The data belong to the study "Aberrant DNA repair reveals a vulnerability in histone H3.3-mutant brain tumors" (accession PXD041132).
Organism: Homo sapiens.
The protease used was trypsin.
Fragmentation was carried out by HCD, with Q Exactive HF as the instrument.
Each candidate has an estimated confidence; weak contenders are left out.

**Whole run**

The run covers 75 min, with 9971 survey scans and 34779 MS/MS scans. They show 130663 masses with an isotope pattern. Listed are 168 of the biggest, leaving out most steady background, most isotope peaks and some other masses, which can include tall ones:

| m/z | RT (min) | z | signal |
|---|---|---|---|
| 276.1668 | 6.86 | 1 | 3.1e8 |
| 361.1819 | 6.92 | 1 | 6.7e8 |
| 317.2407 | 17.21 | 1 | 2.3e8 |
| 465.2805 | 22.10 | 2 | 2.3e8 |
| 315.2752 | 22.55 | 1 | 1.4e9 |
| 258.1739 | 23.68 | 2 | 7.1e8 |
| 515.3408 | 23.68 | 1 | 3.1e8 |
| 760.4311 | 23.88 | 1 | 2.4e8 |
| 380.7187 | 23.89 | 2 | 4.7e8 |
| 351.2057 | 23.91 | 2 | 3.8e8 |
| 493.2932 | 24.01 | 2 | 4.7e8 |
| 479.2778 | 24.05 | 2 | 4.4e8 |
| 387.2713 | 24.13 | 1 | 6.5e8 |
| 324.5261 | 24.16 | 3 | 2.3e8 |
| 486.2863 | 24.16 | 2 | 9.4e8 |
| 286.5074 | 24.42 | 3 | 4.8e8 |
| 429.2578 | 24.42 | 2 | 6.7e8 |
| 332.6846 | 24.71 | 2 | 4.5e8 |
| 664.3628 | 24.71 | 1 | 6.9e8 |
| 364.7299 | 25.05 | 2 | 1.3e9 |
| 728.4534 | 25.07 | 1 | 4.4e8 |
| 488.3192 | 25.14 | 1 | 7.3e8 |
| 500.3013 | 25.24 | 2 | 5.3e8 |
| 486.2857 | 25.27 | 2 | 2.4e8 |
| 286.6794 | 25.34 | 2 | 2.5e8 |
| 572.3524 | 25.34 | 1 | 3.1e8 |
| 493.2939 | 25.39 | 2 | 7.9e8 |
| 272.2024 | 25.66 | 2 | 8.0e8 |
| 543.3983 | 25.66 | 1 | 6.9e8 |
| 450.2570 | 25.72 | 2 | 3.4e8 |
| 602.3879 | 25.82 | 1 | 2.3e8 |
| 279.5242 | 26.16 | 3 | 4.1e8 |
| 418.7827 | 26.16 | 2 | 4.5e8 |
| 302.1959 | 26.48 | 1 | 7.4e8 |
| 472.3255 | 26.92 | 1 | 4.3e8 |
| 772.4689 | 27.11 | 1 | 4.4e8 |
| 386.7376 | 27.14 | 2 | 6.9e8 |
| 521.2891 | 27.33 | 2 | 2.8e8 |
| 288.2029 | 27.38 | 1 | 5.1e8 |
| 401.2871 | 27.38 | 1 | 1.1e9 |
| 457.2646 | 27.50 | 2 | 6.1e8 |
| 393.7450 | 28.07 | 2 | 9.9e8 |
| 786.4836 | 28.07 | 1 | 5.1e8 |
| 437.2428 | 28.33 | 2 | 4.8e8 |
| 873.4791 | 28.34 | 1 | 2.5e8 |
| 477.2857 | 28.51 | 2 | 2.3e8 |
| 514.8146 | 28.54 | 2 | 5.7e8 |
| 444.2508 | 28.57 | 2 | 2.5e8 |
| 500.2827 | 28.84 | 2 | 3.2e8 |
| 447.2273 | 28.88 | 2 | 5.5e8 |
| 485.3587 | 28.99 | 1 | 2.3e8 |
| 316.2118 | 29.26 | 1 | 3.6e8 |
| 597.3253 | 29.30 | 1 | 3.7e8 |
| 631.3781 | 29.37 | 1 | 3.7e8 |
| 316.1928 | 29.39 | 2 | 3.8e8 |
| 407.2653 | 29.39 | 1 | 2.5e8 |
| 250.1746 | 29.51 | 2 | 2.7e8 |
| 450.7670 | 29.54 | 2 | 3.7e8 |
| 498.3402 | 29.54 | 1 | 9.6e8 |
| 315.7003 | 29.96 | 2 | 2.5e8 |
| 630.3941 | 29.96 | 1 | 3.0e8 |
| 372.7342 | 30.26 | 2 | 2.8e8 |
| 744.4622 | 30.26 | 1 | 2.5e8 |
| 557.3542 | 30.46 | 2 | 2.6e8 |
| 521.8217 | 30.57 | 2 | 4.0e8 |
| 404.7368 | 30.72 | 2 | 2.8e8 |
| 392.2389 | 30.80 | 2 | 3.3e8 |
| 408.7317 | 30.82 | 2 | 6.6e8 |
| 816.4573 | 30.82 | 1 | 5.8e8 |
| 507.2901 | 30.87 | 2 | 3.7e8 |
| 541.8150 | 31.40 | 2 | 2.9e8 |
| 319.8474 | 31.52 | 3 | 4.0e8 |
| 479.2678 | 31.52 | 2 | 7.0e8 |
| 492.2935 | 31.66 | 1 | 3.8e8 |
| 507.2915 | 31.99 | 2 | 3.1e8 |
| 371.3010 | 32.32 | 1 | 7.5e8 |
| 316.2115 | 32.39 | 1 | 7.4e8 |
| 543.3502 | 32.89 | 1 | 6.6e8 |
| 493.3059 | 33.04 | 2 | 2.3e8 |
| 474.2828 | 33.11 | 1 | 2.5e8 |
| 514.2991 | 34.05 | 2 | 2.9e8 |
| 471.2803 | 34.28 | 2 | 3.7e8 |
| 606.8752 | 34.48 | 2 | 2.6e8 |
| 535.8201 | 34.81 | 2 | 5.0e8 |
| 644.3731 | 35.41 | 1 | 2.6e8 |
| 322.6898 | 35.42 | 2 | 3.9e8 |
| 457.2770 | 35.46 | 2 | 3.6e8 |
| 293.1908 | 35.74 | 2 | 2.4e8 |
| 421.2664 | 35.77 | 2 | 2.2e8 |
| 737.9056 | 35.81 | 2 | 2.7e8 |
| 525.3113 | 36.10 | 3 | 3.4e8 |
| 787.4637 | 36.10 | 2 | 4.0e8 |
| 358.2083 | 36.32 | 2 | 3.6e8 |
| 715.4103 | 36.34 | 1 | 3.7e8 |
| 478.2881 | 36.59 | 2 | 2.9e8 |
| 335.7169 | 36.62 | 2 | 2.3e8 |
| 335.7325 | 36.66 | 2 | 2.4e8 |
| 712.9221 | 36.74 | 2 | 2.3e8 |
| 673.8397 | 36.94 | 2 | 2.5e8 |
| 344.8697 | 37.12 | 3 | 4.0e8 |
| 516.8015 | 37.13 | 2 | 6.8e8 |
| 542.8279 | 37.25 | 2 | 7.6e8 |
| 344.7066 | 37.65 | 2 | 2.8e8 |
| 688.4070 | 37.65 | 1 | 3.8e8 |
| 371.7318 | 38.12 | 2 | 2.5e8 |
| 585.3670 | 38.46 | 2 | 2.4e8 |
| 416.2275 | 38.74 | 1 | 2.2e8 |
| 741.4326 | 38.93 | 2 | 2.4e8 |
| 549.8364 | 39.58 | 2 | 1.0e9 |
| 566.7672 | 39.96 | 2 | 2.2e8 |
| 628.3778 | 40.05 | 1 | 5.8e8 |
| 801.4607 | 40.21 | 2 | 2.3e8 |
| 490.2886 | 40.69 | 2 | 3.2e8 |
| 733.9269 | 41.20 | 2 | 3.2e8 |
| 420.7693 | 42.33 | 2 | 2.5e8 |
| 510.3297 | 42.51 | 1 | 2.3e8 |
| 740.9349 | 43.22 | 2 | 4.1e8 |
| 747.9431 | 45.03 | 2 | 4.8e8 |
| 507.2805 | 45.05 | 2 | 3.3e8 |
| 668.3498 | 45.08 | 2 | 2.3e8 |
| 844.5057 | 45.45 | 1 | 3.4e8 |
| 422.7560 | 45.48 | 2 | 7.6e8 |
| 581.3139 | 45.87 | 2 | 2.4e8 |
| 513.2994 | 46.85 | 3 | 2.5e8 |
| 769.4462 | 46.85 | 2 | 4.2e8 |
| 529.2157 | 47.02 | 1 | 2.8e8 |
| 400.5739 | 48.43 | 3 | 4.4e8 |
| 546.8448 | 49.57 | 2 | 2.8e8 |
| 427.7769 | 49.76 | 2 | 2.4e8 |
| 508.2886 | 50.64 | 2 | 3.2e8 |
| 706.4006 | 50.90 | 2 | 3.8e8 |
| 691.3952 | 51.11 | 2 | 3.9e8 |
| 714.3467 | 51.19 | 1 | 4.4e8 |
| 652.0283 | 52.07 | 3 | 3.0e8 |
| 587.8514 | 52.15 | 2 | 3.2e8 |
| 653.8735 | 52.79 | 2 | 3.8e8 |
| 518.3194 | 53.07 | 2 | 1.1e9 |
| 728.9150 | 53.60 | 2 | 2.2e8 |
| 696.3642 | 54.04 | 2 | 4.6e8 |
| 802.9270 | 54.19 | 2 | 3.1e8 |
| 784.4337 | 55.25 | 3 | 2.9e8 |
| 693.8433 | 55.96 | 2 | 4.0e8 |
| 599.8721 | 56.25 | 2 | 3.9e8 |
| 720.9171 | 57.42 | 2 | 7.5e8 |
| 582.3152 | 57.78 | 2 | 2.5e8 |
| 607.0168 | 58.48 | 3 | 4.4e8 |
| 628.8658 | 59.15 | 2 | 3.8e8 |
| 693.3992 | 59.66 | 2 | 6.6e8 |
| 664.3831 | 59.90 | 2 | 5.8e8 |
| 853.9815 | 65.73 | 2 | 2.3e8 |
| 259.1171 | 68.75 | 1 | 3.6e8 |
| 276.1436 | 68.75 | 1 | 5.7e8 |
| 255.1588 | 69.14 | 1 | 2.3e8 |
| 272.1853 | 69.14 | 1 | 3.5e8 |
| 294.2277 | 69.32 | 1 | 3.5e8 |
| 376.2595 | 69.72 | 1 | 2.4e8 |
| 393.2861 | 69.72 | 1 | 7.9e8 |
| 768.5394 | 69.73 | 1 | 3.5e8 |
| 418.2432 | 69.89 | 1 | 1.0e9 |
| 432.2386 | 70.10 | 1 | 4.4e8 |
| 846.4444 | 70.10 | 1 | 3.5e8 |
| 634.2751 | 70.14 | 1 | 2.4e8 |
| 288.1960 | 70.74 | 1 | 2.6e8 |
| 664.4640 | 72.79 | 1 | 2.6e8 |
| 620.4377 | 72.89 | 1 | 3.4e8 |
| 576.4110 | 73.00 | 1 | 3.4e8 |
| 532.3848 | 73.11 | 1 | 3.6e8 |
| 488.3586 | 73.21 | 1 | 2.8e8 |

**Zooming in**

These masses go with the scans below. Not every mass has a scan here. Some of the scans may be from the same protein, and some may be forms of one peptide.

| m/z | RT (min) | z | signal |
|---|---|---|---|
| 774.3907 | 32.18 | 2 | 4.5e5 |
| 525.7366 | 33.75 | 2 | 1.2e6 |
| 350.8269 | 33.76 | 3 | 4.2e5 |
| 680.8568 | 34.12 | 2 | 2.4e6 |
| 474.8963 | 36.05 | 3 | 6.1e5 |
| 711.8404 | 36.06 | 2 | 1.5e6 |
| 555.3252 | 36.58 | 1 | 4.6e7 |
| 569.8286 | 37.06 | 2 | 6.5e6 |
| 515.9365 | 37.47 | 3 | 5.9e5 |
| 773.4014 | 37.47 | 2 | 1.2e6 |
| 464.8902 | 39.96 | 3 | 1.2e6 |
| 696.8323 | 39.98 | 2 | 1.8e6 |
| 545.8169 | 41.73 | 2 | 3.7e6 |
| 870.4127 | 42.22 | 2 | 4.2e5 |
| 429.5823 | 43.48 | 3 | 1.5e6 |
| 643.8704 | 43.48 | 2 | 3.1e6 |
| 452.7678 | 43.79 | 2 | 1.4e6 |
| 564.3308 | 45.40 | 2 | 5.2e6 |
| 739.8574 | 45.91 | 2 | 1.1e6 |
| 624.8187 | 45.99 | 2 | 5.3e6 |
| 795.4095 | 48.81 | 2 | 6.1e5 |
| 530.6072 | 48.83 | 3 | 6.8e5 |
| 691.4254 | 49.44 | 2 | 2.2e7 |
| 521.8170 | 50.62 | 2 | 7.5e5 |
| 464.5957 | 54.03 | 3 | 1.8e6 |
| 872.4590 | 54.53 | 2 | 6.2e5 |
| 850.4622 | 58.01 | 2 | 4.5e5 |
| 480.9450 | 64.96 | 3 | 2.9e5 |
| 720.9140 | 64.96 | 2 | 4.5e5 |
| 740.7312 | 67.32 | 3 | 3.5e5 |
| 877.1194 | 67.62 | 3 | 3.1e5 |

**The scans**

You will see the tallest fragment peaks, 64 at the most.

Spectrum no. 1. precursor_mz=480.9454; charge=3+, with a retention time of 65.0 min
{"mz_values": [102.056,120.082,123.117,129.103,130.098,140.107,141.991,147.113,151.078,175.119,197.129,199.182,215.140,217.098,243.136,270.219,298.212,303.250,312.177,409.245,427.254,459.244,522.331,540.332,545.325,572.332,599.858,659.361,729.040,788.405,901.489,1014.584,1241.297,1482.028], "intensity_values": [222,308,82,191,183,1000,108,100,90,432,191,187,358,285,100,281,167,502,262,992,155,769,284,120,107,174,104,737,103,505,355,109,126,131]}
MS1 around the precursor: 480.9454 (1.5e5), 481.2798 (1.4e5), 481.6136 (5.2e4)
Peak annotations:
102.056 → a1
120.082 → imm(F)
175.119 → y1
215.140 → a2
243.136 → b2
270.219 → LK[+56.0262]-CO internal
298.212 → LK[+56.0262] internal
312.177 → y2
409.245 → b3-H2O
427.254 → b3
459.244 → y3
522.331 → b4-H2O
540.332 → b4
572.332 → y4
599.858 → y9++
659.361 → y5
788.405 → y6
901.489 → y7
1014.584 → y8
Leading candidate: ELK[+56.0262]LLESIFHR (90%)

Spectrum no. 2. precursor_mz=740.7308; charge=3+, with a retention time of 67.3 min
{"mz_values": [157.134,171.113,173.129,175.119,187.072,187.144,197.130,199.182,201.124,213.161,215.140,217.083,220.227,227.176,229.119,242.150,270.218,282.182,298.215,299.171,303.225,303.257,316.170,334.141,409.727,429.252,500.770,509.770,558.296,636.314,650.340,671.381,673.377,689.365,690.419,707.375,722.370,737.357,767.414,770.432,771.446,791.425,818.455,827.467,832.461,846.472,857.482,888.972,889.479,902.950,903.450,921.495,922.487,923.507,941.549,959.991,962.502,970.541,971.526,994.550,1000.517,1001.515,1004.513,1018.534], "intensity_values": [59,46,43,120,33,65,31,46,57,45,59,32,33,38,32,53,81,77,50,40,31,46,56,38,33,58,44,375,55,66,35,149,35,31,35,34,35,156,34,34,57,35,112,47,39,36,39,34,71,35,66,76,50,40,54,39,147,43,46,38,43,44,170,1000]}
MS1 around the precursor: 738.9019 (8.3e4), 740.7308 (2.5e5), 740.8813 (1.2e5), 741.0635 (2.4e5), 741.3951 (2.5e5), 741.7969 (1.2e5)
Peak annotations:
175.119 → y1
187.072 → AD internal
197.130 → VP internal
270.218 → K[+56.0262]I-CO internal
282.182 → PK[+56.0262] internal
298.215 → K[+56.0262]I internal
316.170 → b2
334.141 → FAD internal
409.727 → b6++
429.252 → b3
500.770 → y8-H2O++
509.770 → y8++
558.296 → b4
636.314 → y5
671.381 → b5
737.357 → y6
818.455 → b6
889.479 → b7
1000.517 → y8-H2O
1001.515 → y8-NH3
1004.513 → b8
1018.534 → y8
Leading candidate: MK[+56.0262]IELFADVVPK[+56.0262]TAENFR (85%)

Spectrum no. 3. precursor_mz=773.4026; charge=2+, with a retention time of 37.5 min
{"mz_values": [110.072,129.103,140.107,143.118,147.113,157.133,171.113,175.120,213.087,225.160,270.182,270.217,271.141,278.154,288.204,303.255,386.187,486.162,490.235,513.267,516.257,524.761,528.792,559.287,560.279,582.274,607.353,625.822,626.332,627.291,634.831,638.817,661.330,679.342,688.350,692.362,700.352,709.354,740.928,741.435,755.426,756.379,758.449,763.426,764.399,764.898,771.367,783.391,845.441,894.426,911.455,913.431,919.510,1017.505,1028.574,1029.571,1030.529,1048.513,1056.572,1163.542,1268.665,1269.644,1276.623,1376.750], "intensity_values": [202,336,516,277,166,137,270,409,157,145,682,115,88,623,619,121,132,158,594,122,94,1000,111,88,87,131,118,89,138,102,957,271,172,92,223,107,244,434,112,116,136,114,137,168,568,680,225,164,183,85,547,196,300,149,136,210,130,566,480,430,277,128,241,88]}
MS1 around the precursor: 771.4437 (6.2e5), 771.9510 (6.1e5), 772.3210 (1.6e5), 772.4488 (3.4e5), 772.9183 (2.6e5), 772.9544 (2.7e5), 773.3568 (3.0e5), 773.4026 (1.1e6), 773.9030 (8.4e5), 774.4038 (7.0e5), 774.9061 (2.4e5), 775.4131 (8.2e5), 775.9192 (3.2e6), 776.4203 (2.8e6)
Peak annotations:
110.072 → imm(H)
129.103 → y1-H2O
143.118 → a2
147.113 → y1
171.113 → b2
213.087 → PD internal
270.182 → b3
278.154 → y2
490.235 → y4
524.761 → y9++
528.792 → b10++
582.274 → y10++
625.822 → b12-H2O++
627.291 → y5
634.831 → b12++
638.817 → y11++
679.342 → y12-H2O++
688.350 → y12++
700.352 → b13++
764.399 → precursor-H2O++
764.898 → precursor-H2O++ M+1
783.391 → y6
894.426 → y8-NH3
911.455 → y8
919.510 → b9
1028.574 → a10
1048.513 → y9
1056.572 → b10
1163.542 → y10
1268.665 → b12
1276.623 → y11
Leading candidate: GLVLDHGARHPDMK (99%)

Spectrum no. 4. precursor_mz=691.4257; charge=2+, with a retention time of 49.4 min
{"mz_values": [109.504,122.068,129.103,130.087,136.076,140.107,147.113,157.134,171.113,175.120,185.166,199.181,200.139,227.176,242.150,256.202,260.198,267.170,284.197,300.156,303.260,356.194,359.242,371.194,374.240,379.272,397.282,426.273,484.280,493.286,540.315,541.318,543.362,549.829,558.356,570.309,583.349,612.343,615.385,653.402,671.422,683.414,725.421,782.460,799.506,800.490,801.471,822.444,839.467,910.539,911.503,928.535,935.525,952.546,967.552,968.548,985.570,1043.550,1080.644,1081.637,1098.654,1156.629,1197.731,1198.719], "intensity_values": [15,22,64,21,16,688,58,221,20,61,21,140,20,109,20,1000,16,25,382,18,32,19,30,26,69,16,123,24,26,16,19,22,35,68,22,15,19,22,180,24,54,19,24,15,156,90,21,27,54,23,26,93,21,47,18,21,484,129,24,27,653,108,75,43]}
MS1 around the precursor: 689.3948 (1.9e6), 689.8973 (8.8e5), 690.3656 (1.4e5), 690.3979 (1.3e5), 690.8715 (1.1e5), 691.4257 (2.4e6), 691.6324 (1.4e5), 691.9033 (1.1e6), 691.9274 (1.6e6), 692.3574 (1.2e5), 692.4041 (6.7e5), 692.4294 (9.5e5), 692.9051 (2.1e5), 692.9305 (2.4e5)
Peak annotations:
129.103 → y1-H2O
130.087 → y1-NH3
147.113 → y1
157.134 → a1
260.198 → y2
371.194 → b3
484.280 → b4
615.385 → y5
1197.731 → y11
Leading candidate: K[+56.0262]EGLLGLQNLLK (40%); alternatively ILAVSPSRRINR (10%)

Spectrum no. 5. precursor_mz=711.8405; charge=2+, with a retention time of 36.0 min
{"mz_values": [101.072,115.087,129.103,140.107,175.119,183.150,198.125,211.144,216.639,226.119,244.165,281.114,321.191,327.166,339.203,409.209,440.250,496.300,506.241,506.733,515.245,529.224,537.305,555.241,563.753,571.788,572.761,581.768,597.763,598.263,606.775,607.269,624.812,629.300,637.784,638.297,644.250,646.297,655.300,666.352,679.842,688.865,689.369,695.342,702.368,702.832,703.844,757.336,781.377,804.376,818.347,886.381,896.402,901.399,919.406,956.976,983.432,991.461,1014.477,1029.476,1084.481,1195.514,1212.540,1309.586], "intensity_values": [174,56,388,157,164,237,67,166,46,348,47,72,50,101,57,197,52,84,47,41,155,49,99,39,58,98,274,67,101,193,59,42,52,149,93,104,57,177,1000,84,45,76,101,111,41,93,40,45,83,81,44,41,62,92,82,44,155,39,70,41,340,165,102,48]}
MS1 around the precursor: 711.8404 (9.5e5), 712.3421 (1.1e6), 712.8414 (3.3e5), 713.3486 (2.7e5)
Peak annotations:
101.072 → imm(Q)
183.150 → a2
198.125 → PQ-CO internal
211.144 → b2
226.119 → PQ internal
281.114 → y2
321.191 → b3-H2O
327.166 → PQT internal
339.203 → b3
409.209 → y3
440.250 → b4
529.224 → PQTSD internal
537.305 → y4
571.788 → b10++
597.763 → y10-H2O++
598.263 → y10-NH3++
606.775 → y10++
629.300 → b11++
644.250 → PQTSDD internal
646.297 → y11-H2O++
655.300 → y11++
666.352 → y5
702.832 → precursor-H2O++
757.336 → b7
781.377 → y6
886.381 → b8
896.402 → y7
983.432 → y8
1014.477 → b9
1084.481 → y9
1195.514 → y10-NH3
1212.540 → y10
1309.586 → y11
Leading candidate: LPQTSDDEKKDF (99%)

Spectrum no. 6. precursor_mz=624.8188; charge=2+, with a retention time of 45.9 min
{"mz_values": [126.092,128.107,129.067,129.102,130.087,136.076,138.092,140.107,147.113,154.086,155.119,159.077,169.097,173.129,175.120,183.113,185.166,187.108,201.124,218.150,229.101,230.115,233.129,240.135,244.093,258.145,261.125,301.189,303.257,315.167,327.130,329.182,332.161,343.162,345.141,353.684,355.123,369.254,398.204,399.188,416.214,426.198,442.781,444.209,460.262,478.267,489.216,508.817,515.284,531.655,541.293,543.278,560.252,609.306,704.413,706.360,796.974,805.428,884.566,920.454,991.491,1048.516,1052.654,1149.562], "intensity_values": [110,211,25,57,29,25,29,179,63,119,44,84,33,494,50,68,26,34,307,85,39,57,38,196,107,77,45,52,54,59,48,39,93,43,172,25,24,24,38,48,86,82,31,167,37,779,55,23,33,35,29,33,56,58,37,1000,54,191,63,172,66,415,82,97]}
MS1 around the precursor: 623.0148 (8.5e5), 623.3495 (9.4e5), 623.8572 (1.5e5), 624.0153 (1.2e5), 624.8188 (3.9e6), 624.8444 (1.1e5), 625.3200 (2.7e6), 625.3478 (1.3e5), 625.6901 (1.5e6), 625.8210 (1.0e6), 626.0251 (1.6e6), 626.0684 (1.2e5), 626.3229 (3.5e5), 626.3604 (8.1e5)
Peak annotations:
129.067 → GA internal
129.102 → y1-H2O
130.087 → y1-NH3
136.076 → imm(Y)
147.113 → y1
159.077 → TG internal
173.129 → a2
183.113 → b2-H2O
201.124 → b2
218.150 → y2
229.101 → PM internal
230.115 → TGA internal
233.129 → PY-CO internal
240.135 → b3-H2O
244.093 → GAD internal
258.145 → b3
261.125 → PY internal
301.189 → a4
329.182 → b4
332.161 → PYA internal
343.162 → GADV internal
345.141 → TGAD internal
353.684 → y6++
416.214 → a5
426.198 → b5-H2O
444.209 → b5
478.267 → y4
489.216 → PMPY internal
515.284 → a6
543.278 → b6
560.252 → PMPYA internal
609.306 → y5
706.360 → y6
805.428 → y7
920.454 → y8
991.491 → y9
1048.516 → y10
1149.562 → y11
Leading candidate: VTGADVPMPYAK (99%)

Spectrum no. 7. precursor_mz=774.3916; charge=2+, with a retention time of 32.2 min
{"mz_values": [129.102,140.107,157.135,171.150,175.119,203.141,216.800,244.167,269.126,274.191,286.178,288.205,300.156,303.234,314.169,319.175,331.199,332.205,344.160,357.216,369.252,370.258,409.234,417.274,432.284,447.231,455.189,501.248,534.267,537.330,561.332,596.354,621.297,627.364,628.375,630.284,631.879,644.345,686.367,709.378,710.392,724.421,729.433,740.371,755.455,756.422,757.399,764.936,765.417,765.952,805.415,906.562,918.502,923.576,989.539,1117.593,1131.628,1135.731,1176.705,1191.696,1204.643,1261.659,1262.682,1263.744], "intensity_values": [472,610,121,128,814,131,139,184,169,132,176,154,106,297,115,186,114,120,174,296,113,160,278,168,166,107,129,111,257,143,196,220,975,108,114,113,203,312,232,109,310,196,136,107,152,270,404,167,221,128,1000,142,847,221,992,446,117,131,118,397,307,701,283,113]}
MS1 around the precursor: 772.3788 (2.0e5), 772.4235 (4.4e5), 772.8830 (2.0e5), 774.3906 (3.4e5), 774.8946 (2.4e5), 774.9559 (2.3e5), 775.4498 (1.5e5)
Peak annotations:
175.119 → y1
269.126 → b3-H2O
319.175 → y3
344.160 → b4
369.252 → ALK[+56.0262] internal
447.231 → y4
534.267 → y5
621.297 → y6
630.284 → b7
805.415 → y7
918.502 → y8
989.539 → y9
1117.593 → y10
1204.643 → y11
1261.659 → y12
Leading candidate: ASQGSQALK[+56.0262]SSQGSR (90%)

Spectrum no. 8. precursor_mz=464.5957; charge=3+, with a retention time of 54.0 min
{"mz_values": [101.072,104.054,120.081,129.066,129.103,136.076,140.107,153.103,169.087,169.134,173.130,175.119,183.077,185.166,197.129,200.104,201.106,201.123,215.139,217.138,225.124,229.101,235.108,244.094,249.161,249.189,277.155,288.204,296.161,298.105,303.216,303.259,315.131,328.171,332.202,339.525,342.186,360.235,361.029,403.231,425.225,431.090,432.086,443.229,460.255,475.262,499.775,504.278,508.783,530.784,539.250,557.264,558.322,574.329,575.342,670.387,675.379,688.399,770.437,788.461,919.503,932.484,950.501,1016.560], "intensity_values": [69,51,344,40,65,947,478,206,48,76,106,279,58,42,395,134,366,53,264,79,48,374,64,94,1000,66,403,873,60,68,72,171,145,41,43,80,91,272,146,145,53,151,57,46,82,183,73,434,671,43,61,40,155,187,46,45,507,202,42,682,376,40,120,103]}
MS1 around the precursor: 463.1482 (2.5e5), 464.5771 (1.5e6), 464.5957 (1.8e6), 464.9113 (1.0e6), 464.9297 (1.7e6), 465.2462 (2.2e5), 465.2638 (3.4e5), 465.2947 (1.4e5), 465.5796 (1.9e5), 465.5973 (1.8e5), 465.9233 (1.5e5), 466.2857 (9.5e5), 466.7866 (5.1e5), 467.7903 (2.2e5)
Peak annotations:
104.054 → imm(M)
136.076 → imm(Y)
169.134 → VP-CO internal
173.130 → TV-CO internal
175.119 → y1
197.129 → VP internal
201.106 → PM-CO internal
201.123 → TV internal
215.139 → LT internal
229.101 → PM internal
249.161 → a2
277.155 → b2
303.216 → y2
328.171 → VPM internal
339.525 → y9+++
342.186 → PML internal
360.235 → y3
443.229 → PMLT internal
460.255 → y8++
475.262 → y4
499.775 → y9-H2O++
508.783 → y9++
558.322 → y10++
574.329 → y5
675.379 → y6
788.461 → y7
919.503 → y8
1016.560 → y9
Leading candidate: YIVPMLTVDGKR (99%)

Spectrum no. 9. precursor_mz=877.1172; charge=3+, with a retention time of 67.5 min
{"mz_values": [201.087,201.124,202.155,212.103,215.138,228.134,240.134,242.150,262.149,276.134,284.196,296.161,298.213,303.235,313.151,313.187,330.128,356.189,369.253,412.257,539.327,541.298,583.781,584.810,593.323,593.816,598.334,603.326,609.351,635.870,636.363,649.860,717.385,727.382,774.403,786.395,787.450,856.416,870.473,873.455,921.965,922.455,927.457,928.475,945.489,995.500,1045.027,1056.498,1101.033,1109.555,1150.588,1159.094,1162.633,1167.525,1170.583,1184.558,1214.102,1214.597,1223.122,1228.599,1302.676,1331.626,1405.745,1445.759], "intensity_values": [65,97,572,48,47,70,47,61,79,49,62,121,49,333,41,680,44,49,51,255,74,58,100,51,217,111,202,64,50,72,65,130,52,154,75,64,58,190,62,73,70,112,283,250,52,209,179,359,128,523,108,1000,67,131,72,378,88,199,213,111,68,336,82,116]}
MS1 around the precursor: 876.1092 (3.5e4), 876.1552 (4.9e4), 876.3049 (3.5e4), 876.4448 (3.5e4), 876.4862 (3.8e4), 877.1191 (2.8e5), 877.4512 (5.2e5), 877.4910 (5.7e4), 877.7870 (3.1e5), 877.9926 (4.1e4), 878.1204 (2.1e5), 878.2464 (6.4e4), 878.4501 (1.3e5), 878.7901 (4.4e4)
Peak annotations:
201.087 → EA internal
228.134 → QV internal
262.149 → b4-H2O++
276.134 → FQ internal
296.161 → b2-NH3
313.187 → b2
330.128 → EAE internal
412.257 → b3
541.298 → b4
583.781 → y9-H2O++
584.810 → b9-NH3++
593.323 → b9++
598.334 → y4
649.860 → b10++
727.382 → y5
787.450 → b6
856.416 → y6
921.965 → y14++
927.457 → y7
995.500 → y15++
1045.027 → y16++
1056.498 → y8
1101.033 → y17-NH3++
1109.555 → y17++
1150.588 → y18-NH3++
1159.094 → y18++
1167.525 → y9-NH3
1184.558 → y9
1214.102 → y19-H2O++
1214.597 → y19-NH3++
1223.122 → y19++
1331.626 → y10
Leading candidate: K[+56.0262]QVEVFRQNLFQEAEEFLYR (90%)

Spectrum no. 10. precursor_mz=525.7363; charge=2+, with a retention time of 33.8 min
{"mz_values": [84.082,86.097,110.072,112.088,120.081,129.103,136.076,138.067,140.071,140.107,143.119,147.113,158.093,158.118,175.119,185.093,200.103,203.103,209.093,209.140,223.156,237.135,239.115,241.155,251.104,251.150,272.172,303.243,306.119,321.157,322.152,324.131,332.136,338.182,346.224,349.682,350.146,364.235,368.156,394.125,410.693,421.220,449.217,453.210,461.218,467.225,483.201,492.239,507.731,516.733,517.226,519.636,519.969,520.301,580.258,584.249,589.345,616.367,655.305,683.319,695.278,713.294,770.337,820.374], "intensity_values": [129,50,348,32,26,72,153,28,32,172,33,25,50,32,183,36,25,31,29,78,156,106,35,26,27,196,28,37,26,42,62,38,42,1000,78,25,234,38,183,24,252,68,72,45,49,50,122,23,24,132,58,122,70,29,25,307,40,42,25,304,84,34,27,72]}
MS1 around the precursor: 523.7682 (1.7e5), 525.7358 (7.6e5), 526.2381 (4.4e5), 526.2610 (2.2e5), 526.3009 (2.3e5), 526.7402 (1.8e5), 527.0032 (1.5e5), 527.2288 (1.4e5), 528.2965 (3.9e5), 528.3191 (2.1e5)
Peak annotations:
110.072 → imm(H)
112.088 → imm(R-NH3)
136.076 → imm(Y)
158.093 → y1-NH3
175.119 → y1
203.103 → a2
209.140 → HV-CO internal
237.135 → HV internal
239.115 → TH internal
321.157 → y2-NH3
338.182 → y2
350.146 → b3-H2O
368.156 → b3
410.693 → y6++
449.217 → b4-H2O
453.210 → y3
461.218 → y7++
467.225 → b4
483.201 → HVMD internal
516.733 → precursor-H2O++
517.226 → precursor-NH3++
580.258 → b5-H2O
584.249 → y4
683.319 → y5
695.278 → b6-H2O
713.294 → b6
820.374 → y6
Leading candidate: ETHVMDYR (99%)

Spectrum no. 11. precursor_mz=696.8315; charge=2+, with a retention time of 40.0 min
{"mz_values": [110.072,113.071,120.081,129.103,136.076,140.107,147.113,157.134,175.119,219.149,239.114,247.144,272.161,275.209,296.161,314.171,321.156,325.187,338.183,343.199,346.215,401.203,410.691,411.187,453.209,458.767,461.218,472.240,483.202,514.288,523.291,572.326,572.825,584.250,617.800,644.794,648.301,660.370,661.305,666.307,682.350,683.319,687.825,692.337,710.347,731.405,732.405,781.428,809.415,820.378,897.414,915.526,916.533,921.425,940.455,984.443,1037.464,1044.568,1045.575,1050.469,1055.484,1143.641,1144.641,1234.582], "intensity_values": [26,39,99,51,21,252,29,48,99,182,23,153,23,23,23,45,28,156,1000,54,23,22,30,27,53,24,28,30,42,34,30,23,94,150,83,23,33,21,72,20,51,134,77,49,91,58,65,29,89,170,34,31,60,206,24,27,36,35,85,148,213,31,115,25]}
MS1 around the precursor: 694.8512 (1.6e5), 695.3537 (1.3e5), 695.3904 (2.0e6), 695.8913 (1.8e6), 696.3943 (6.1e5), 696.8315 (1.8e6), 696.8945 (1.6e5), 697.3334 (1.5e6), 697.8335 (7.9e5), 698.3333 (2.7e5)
Against scan 10, this peptide measures about 342.19 Da heavier. Recurring here: that scan's y1, y2, y3, y4, y5, y6, y6++ and y7++. Moved by the same mass: scan 10's b3 to 710.347 (b6 here), b4 to 809.415 (b7 here), b6 to 1055.484 (b9 here).
Peak annotations:
110.072 → imm(H)
136.076 → imm(Y)
175.119 → y1
239.114 → TH internal
272.161 → SK[+56.0262] internal
296.161 → K[+56.0262]E-H2O internal
314.171 → K[+56.0262]E internal
321.156 → y2-NH3
325.187 → b3-H2O
338.183 → y2
343.199 → b3
401.203 → SK[+56.0262]E internal
410.691 → y6++
453.209 → y3
461.218 → y7++
472.240 → b4
483.202 → HVMD internal
584.250 → y4
617.800 → y9++
682.350 → a6
683.319 → y5
687.825 → precursor-H2O++
692.337 → b6-H2O
710.347 → b6
809.415 → b7
820.378 → y6
921.425 → y7
940.455 → b8
1037.464 → b9-H2O
1050.469 → y8
1055.484 → b9
1234.582 → y9
Leading candidate: ASK[+56.0262]ETHVMDYR (90%)

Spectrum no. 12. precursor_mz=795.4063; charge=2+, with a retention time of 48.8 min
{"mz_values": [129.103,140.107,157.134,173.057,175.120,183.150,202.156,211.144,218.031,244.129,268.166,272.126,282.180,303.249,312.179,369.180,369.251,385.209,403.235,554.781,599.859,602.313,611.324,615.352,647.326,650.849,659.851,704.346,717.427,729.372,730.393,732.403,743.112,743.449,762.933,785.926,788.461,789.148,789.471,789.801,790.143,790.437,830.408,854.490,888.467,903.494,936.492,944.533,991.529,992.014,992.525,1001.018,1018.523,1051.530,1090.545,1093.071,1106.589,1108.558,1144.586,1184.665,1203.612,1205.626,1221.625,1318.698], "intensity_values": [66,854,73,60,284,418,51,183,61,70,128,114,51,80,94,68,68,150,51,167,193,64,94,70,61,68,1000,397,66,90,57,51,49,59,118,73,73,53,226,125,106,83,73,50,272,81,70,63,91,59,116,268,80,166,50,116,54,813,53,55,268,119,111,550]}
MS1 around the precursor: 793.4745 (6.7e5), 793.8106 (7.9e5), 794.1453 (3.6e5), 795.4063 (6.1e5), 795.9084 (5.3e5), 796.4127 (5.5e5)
Peak annotations:
173.057 → b2
175.120 → y1
183.150 → PI-CO internal
211.144 → PI internal
244.129 → a3
268.166 → PIG internal
272.126 → b3
312.179 → y2
369.180 → b4
554.781 → y9++
602.313 → y10-H2O++
611.324 → y10++
615.352 → PIGYK[+56.0262] internal
647.326 → y5
650.849 → y11-H2O++
659.851 → y11++
704.346 → y6
729.372 → y13-NH3++
888.467 → y7
1051.530 → y8
1090.545 → y9-H2O
1108.558 → y9
1203.612 → y10-H2O
1221.625 → y10
1318.698 → y11
Leading candidate: DGVPIGYK[+56.0262]GSTFHR (90%)

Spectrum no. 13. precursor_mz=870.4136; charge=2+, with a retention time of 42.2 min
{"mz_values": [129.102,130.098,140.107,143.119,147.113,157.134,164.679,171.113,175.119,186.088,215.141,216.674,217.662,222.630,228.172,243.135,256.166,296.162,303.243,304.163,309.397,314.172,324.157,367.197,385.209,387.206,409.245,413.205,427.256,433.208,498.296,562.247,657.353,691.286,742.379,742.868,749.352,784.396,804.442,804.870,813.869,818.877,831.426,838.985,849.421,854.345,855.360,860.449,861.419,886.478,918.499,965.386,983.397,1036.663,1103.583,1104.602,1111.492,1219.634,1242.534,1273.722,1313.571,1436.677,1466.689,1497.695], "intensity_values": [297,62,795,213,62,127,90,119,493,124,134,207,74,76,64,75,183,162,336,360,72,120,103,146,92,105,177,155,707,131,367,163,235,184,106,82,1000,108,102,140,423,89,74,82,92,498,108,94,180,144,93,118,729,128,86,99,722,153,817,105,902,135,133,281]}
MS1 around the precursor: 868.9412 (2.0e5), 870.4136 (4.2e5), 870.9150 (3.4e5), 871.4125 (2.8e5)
Peak annotations:
175.119 → y1
215.141 → a2
228.172 → K[+56.0262]A-CO internal
243.135 → b2
256.166 → K[+56.0262]A internal
296.162 → EK[+56.0262]-H2O internal
304.163 → y2
314.172 → EK[+56.0262] internal
367.197 → EK[+56.0262]A-H2O internal
385.209 → EK[+56.0262]A internal
387.206 → K[+56.0262]AM internal
409.245 → b3-H2O
427.256 → b3
433.208 → y3
498.296 → b4
562.247 → y4
691.286 → y5
749.352 → y11++
804.870 → y12-H2O++
813.869 → y12++
854.345 → y6
861.419 → precursor-H2O++
886.478 → b7
965.386 → y7-H2O
983.397 → y7
1111.492 → y8
1242.534 → y9
1313.571 → y10
1436.677 → b11
1497.695 → y11
Leading candidate: IEK[+56.0262]AMKEYEEEER (90%)

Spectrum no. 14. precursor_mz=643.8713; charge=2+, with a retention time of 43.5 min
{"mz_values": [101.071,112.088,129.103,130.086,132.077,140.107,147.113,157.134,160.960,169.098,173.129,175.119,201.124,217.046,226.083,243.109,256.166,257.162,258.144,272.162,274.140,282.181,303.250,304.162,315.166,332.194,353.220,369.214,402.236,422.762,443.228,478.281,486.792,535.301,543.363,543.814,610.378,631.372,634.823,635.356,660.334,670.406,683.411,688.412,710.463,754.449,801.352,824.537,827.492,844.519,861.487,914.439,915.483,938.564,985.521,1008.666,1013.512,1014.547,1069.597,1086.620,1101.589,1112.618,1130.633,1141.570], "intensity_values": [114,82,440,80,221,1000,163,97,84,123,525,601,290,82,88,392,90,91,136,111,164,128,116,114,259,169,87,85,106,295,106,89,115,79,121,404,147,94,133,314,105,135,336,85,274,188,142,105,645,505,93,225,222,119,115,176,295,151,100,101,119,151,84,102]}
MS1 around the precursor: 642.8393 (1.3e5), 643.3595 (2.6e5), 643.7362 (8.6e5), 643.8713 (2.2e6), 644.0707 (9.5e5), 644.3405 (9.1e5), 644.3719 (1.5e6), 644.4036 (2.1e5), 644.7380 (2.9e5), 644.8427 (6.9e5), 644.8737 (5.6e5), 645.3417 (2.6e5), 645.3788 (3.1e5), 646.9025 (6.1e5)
Peak annotations:
101.071 → imm(Q)
112.088 → imm(R-NH3)
173.129 → a2
175.119 → y1
201.124 → b2
315.166 → b3
422.762 → y7++
443.228 → b4
478.281 → y8-NH3++
486.792 → y8++
535.301 → y9-NH3++
543.814 → y9++
631.372 → y5-NH3
635.356 → precursor-NH3++
670.406 → PVAFVR internal
827.492 → y7-NH3
844.519 → y7
1069.597 → y9-NH3
1086.620 → y9
1112.618 → b10
Leading candidate: SINQPVAFVRR (90%)

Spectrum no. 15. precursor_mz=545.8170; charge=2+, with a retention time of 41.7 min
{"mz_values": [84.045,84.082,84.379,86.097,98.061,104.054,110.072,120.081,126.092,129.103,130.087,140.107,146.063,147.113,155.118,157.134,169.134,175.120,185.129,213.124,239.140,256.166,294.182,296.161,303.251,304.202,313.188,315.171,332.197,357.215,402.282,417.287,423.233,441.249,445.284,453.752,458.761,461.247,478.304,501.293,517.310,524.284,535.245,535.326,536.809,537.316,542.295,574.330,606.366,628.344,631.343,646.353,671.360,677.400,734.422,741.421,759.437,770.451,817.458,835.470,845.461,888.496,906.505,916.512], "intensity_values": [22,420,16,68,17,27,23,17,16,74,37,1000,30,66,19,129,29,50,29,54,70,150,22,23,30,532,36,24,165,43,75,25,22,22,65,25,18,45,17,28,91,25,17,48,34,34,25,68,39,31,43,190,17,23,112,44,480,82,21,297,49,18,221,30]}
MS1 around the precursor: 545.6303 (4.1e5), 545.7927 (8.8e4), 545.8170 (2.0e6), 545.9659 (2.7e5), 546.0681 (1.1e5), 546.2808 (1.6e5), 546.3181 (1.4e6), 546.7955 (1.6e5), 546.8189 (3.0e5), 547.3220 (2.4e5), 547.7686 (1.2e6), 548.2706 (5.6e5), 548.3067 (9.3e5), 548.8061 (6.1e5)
Peak annotations:
84.045 → imm(E-H2O)
84.082 → imm(K-NH3)
86.097 → imm(L/I)
120.081 → imm(F)
129.103 → y1-H2O
130.087 → y1-NH3
147.113 → y1
157.134 → a1
304.202 → a2
315.171 → b2-NH3
332.197 → b2
402.282 → y3
417.287 → a3
423.233 → b6++
445.284 → b3
453.752 → y7++
517.310 → y4
536.809 → precursor-H2O++
574.330 → b4
628.344 → y5-H2O
646.353 → y5
741.421 → y6-H2O
759.437 → y6
817.458 → a6
845.461 → b6
888.496 → y7-H2O
906.505 → y7
Leading candidate: K[+56.0262]FIEDRVK (85%)

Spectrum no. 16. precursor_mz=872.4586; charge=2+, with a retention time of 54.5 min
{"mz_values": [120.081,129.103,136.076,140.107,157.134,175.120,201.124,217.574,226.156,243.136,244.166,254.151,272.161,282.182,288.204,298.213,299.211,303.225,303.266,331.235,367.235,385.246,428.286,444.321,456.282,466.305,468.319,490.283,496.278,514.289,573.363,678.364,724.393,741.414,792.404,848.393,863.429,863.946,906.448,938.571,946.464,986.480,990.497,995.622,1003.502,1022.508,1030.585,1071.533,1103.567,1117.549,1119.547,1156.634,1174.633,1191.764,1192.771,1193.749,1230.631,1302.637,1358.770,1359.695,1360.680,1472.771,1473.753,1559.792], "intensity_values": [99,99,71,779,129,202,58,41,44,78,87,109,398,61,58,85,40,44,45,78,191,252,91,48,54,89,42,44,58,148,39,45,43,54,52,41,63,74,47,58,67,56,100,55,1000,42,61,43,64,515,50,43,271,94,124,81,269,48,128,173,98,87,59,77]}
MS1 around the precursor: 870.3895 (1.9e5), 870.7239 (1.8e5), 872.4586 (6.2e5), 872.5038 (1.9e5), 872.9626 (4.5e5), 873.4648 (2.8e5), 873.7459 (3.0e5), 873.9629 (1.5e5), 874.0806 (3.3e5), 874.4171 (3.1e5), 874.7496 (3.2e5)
Peak annotations:
157.134 → a1
175.120 → y1
201.124 → SL internal
243.136 → LE internal
244.166 → a2
254.151 → b2-H2O
272.161 → b2
288.204 → y2
367.235 → b3-H2O
385.246 → b3
490.283 → y4
496.278 → b4-H2O
514.289 → b4
678.364 → y6
724.393 → b6-NH3
741.414 → b6
792.404 → y7
863.946 → precursor-NH3++
906.448 → y8
986.480 → y9-NH3
1003.502 → y9
1117.549 → y10
1230.631 → y11
1472.771 → y13
1559.792 → y14
Leading candidate: K[+56.0262]SLELNPNNSTAMLR (85%)

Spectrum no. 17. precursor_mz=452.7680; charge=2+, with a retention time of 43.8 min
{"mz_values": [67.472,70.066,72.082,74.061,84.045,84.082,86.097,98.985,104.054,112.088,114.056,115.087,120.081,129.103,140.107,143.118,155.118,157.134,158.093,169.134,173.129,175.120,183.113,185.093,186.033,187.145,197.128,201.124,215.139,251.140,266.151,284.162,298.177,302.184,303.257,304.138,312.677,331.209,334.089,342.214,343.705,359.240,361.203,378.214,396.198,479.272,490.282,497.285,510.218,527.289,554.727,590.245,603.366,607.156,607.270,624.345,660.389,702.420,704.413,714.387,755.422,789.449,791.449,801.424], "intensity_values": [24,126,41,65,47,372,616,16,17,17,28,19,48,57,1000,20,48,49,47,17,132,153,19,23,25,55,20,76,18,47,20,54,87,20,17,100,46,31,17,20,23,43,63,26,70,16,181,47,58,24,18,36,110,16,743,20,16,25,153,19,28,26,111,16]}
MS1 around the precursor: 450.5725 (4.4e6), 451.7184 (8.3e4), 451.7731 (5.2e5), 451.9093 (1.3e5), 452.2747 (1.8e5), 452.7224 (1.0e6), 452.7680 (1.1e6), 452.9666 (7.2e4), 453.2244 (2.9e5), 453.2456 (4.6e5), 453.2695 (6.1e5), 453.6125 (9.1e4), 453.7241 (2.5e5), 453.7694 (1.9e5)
Peak annotations:
74.061 → imm(T)
86.097 → imm(L/I)
104.054 → imm(M)
112.088 → imm(R-NH3)
158.093 → y1-NH3
173.129 → a2
175.120 → y1
183.113 → b2-H2O
201.124 → b2
284.162 → b3-H2O
302.184 → y4++
342.214 → y2-NH3
343.705 → y5-H2O++
359.240 → y2
490.282 → y3
603.366 → y4
704.413 → y5
791.449 → y6
Leading candidate: LSTLMK[+56.0262]R (90%)

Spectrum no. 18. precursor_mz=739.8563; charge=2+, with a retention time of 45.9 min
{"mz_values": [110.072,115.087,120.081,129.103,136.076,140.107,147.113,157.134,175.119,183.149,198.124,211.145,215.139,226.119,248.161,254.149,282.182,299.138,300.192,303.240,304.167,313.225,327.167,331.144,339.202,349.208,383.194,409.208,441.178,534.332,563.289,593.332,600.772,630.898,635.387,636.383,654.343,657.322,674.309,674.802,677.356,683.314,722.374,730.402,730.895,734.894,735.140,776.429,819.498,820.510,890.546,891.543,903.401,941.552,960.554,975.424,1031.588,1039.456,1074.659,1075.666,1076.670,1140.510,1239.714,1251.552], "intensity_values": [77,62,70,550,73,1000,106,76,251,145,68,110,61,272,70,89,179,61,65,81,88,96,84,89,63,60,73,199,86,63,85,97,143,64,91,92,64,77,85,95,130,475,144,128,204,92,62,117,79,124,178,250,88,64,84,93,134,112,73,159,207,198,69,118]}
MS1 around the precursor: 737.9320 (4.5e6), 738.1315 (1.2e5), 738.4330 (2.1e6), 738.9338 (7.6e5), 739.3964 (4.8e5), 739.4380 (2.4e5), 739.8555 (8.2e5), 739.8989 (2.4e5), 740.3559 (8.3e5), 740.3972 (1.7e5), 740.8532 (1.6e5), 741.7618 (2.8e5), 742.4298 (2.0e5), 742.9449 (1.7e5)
Relative to scan 5, this peptide measures about 56.03 Da heavier. The peaks in common include scan 5's b2, b3 and y3. Shifted by that mass, divided by the ion's charge: that scan's b11++ to 657.322, y4 to 593.332, y5 to 722.374, y8 to 1039.456, y9 to 1140.510.
Peak annotations:
120.081 → imm(F)
183.149 → a2
211.145 → b2
327.167 → PQT internal
339.202 → b3
409.208 → y3
593.332 → y4
657.322 → b11++
674.309 → y11-H2O++
674.802 → y11-NH3++
683.314 → y11++
722.374 → y5
1039.456 → y8
1140.510 → y9
1251.552 → y10-NH3
Leading candidate: LPQTSDDEK[+56.0262]KDF (85%); alternatively LPQTSDDEKK[+56.0262]DF (5%)

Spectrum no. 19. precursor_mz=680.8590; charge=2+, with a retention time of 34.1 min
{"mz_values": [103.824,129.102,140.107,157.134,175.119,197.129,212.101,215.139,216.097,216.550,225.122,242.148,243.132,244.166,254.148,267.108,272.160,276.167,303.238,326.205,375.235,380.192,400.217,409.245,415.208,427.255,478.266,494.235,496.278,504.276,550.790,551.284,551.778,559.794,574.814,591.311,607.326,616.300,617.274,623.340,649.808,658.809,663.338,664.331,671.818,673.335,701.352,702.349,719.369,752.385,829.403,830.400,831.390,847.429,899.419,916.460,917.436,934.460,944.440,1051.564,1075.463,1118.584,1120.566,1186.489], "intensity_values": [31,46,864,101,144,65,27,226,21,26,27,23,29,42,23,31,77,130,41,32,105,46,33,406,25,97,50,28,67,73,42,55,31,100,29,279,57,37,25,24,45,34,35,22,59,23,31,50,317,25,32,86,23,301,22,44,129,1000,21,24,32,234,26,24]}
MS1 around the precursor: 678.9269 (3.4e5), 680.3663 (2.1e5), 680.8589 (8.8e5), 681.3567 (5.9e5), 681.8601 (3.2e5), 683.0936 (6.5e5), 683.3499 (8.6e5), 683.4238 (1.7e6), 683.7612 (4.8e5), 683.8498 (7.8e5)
Peak annotations:
175.119 → y1
215.139 → a2
216.097 → SQ internal
225.122 → b2-H2O
243.132 → b2
244.166 → K[+56.0262]S-CO internal
254.148 → K[+56.0262]S-H2O internal
272.160 → K[+56.0262]S internal
276.167 → y2
375.235 → y3
400.217 → K[+56.0262]SQ internal
409.245 → b3-H2O
415.208 → y7-H2O++
427.255 → b3
496.278 → b4-H2O
504.276 → y4
550.790 → y9-H2O++
551.284 → y9-NH3++
559.794 → y9++
591.311 → y5
607.326 → y10-H2O++
701.352 → y6-H2O
702.349 → y6-NH3
719.369 → y6
830.400 → y7-NH3
847.429 → y7
917.436 → y8-NH3
934.460 → y8
1118.584 → y9
Leading candidate: EIK[+56.0262]SQQSEVTR (90%)

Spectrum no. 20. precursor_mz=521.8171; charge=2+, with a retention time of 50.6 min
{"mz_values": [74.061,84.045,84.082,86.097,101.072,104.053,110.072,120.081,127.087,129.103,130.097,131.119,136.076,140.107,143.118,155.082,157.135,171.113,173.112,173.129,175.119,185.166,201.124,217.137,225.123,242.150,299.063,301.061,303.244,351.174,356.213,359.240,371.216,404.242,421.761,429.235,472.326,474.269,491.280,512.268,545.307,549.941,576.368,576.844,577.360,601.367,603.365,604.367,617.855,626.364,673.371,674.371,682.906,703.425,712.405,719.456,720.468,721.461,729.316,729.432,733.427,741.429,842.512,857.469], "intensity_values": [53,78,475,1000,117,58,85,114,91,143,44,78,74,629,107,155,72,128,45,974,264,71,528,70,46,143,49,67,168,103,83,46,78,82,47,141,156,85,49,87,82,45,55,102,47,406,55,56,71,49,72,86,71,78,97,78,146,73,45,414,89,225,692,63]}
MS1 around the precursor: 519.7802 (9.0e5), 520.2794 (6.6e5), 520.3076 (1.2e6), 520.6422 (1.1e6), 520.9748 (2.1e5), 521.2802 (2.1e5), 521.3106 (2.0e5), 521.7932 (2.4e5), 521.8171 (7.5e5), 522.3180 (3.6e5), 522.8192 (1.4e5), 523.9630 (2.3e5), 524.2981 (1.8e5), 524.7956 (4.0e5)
Peak annotations:
74.061 → a1
84.045 → imm(E-H2O)
86.097 → imm(L/I)
101.072 → imm(Q)
173.129 → a2
175.119 → y1
201.124 → b2
242.150 → LQ internal
356.213 → y5-H2O++
359.240 → y2
421.761 → y6++
472.326 → y3
601.367 → y4
712.405 → y5-NH3
729.432 → y5
842.512 → y6
Leading candidate: TVLQEIK[+56.0262]R (90%)

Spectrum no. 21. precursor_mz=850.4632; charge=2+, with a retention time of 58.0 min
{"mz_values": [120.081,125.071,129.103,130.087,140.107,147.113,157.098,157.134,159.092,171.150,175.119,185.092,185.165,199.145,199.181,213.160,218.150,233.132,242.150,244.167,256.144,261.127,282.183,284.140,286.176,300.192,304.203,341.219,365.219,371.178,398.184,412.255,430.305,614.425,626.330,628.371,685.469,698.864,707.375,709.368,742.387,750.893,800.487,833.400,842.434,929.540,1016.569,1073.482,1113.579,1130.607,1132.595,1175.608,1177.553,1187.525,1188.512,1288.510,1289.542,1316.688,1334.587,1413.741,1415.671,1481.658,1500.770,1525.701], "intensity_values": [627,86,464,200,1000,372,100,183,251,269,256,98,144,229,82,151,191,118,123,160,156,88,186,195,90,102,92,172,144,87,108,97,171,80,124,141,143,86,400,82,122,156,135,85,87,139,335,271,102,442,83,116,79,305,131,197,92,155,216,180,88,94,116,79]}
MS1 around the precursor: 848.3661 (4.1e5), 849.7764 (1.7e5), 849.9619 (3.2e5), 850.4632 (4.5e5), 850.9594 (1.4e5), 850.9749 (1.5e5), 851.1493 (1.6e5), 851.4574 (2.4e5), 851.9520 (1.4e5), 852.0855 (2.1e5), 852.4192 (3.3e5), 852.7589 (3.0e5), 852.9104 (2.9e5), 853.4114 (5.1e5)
Peak annotations:
129.103 → y1-H2O
130.087 → y1-NH3
147.113 → y1
159.092 → imm(W)
171.150 → a2
199.145 → b2
286.176 → b3
365.219 → b4-H2O
398.184 → PWN internal
430.305 → y4
614.425 → y5
685.469 → y6
698.864 → y12-NH3++
707.375 → y12++
742.387 → y13-NH3++
750.893 → y13++
800.487 → y7
929.540 → y8
1016.569 → y9
1113.579 → y10-NH3
1130.607 → y10
1316.688 → y11
1413.741 → y12
1500.770 → y13
Leading candidate: VVSPWNSEDAK[+56.0262]GLIK picked at isotope +1 (90%)

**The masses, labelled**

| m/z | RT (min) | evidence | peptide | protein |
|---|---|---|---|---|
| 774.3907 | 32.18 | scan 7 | ASQGSQALK[+56.0262]SSQGSR | C1orf198 |
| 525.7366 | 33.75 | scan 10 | ETHVMDYR | PSME2 |
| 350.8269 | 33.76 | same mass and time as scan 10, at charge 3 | ETHVMDYR | PSME2 |
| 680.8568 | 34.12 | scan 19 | EIK[+56.0262]SQQSEVTR | SH3BGRL3 |
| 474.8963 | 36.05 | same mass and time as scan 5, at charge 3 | LPQTSDDEKKDF | SLIRP |
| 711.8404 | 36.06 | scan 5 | LPQTSDDEKKDF | SLIRP |
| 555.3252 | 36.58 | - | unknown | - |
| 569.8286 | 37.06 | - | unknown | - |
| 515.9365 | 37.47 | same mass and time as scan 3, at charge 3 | GLVLDHGARHPDMK | CCT6A (or a close relative) |
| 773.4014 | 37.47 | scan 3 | GLVLDHGARHPDMK | CCT6A (or a close relative) |
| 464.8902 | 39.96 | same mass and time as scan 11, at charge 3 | ASK[+56.0262]ETHVMDYR | PSME2 |
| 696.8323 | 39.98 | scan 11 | ASK[+56.0262]ETHVMDYR | PSME2 |
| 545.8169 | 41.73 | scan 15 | K[+56.0262]FIEDRVK | CCT6A |
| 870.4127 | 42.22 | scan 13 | IEK[+56.0262]AMKEYEEEER | CDC37 |
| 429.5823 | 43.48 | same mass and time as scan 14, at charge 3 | SINQPVAFVRR | SLIRP |
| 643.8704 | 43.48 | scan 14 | SINQPVAFVRR | SLIRP |
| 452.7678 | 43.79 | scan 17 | LSTLMK[+56.0262]R | TRUB1 |
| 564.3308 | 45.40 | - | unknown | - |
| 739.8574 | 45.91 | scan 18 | LPQTSDDEK[+56.0262]KDF (site uncertain) | SLIRP |
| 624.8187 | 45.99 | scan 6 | VTGADVPMPYAK | PDHB |
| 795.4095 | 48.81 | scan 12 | DGVPIGYK[+56.0262]GSTFHR | PPIH |
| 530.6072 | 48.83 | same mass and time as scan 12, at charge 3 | DGVPIGYK[+56.0262]GSTFHR | PPIH |
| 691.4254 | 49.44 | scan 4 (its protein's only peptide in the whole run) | K[+56.0262]EGLLGLQNLLK (only a guess) | CLASP1 (or a close relative), if the peptide is right (rests on one peptide) |
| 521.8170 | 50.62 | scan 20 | TVLQEIK[+56.0262]R | PHF6 |
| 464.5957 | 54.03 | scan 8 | YIVPMLTVDGKR | AKR1A1 |
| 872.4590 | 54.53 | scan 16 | K[+56.0262]SLELNPNNSTAMLR | SUGT1 |
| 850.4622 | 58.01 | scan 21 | VVSPWNSEDAK[+56.0262]GLIK picked at isotope +1 | PDHB |
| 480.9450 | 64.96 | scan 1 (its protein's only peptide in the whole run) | ELK[+56.0262]LLESIFHR | UBE2Q1 (rests on one peptide) |
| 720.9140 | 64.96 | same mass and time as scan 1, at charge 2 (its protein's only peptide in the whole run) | ELK[+56.0262]LLESIFHR | UBE2Q1 (rests on one peptide) |
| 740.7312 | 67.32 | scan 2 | MK[+56.0262]IELFADVVPK[+56.0262]TAENFR | PPIH |
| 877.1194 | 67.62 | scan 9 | K[+56.0262]QVEVFRQNLFQEAEEFLYR | PSME2 |

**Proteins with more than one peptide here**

- Scans 2 and 12: 2 peptides of Peptidyl-prolyl cis-trans isomerase H (PPIH, O43447). These scans cover residues 27-44 and 54-67 of its 177 residues.
- Scans 3 and 15: 2 peptides of T-complex protein 1 subunit zeta (CCT6A, P40227). These scans cover residues 209-222 and 265-272 of its 531 residues. 1 of the peptides could also come from a close relative.
- Scans 5, 14 and 18: 2 peptides of SRA stem-loop-interacting RNA-binding protein, mitochondrial (SLIRP, Q9GZT3). These scans cover residues 15-25 and 98-109 of its 109 residues.
- Scans 6 and 21: 2 peptides of Pyruvate dehydrogenase E1 component subunit beta, mitochondrial (PDHB, P11177). These scans cover residues 174-188 and 325-336 of its 359 residues.
- Scans 9, 10 and 11: 3 peptides of Proteasome activator complex subunit 2 (PSME2, Q9UL46). These scans cover residues 15-34 and 178-188 of its 239 residues.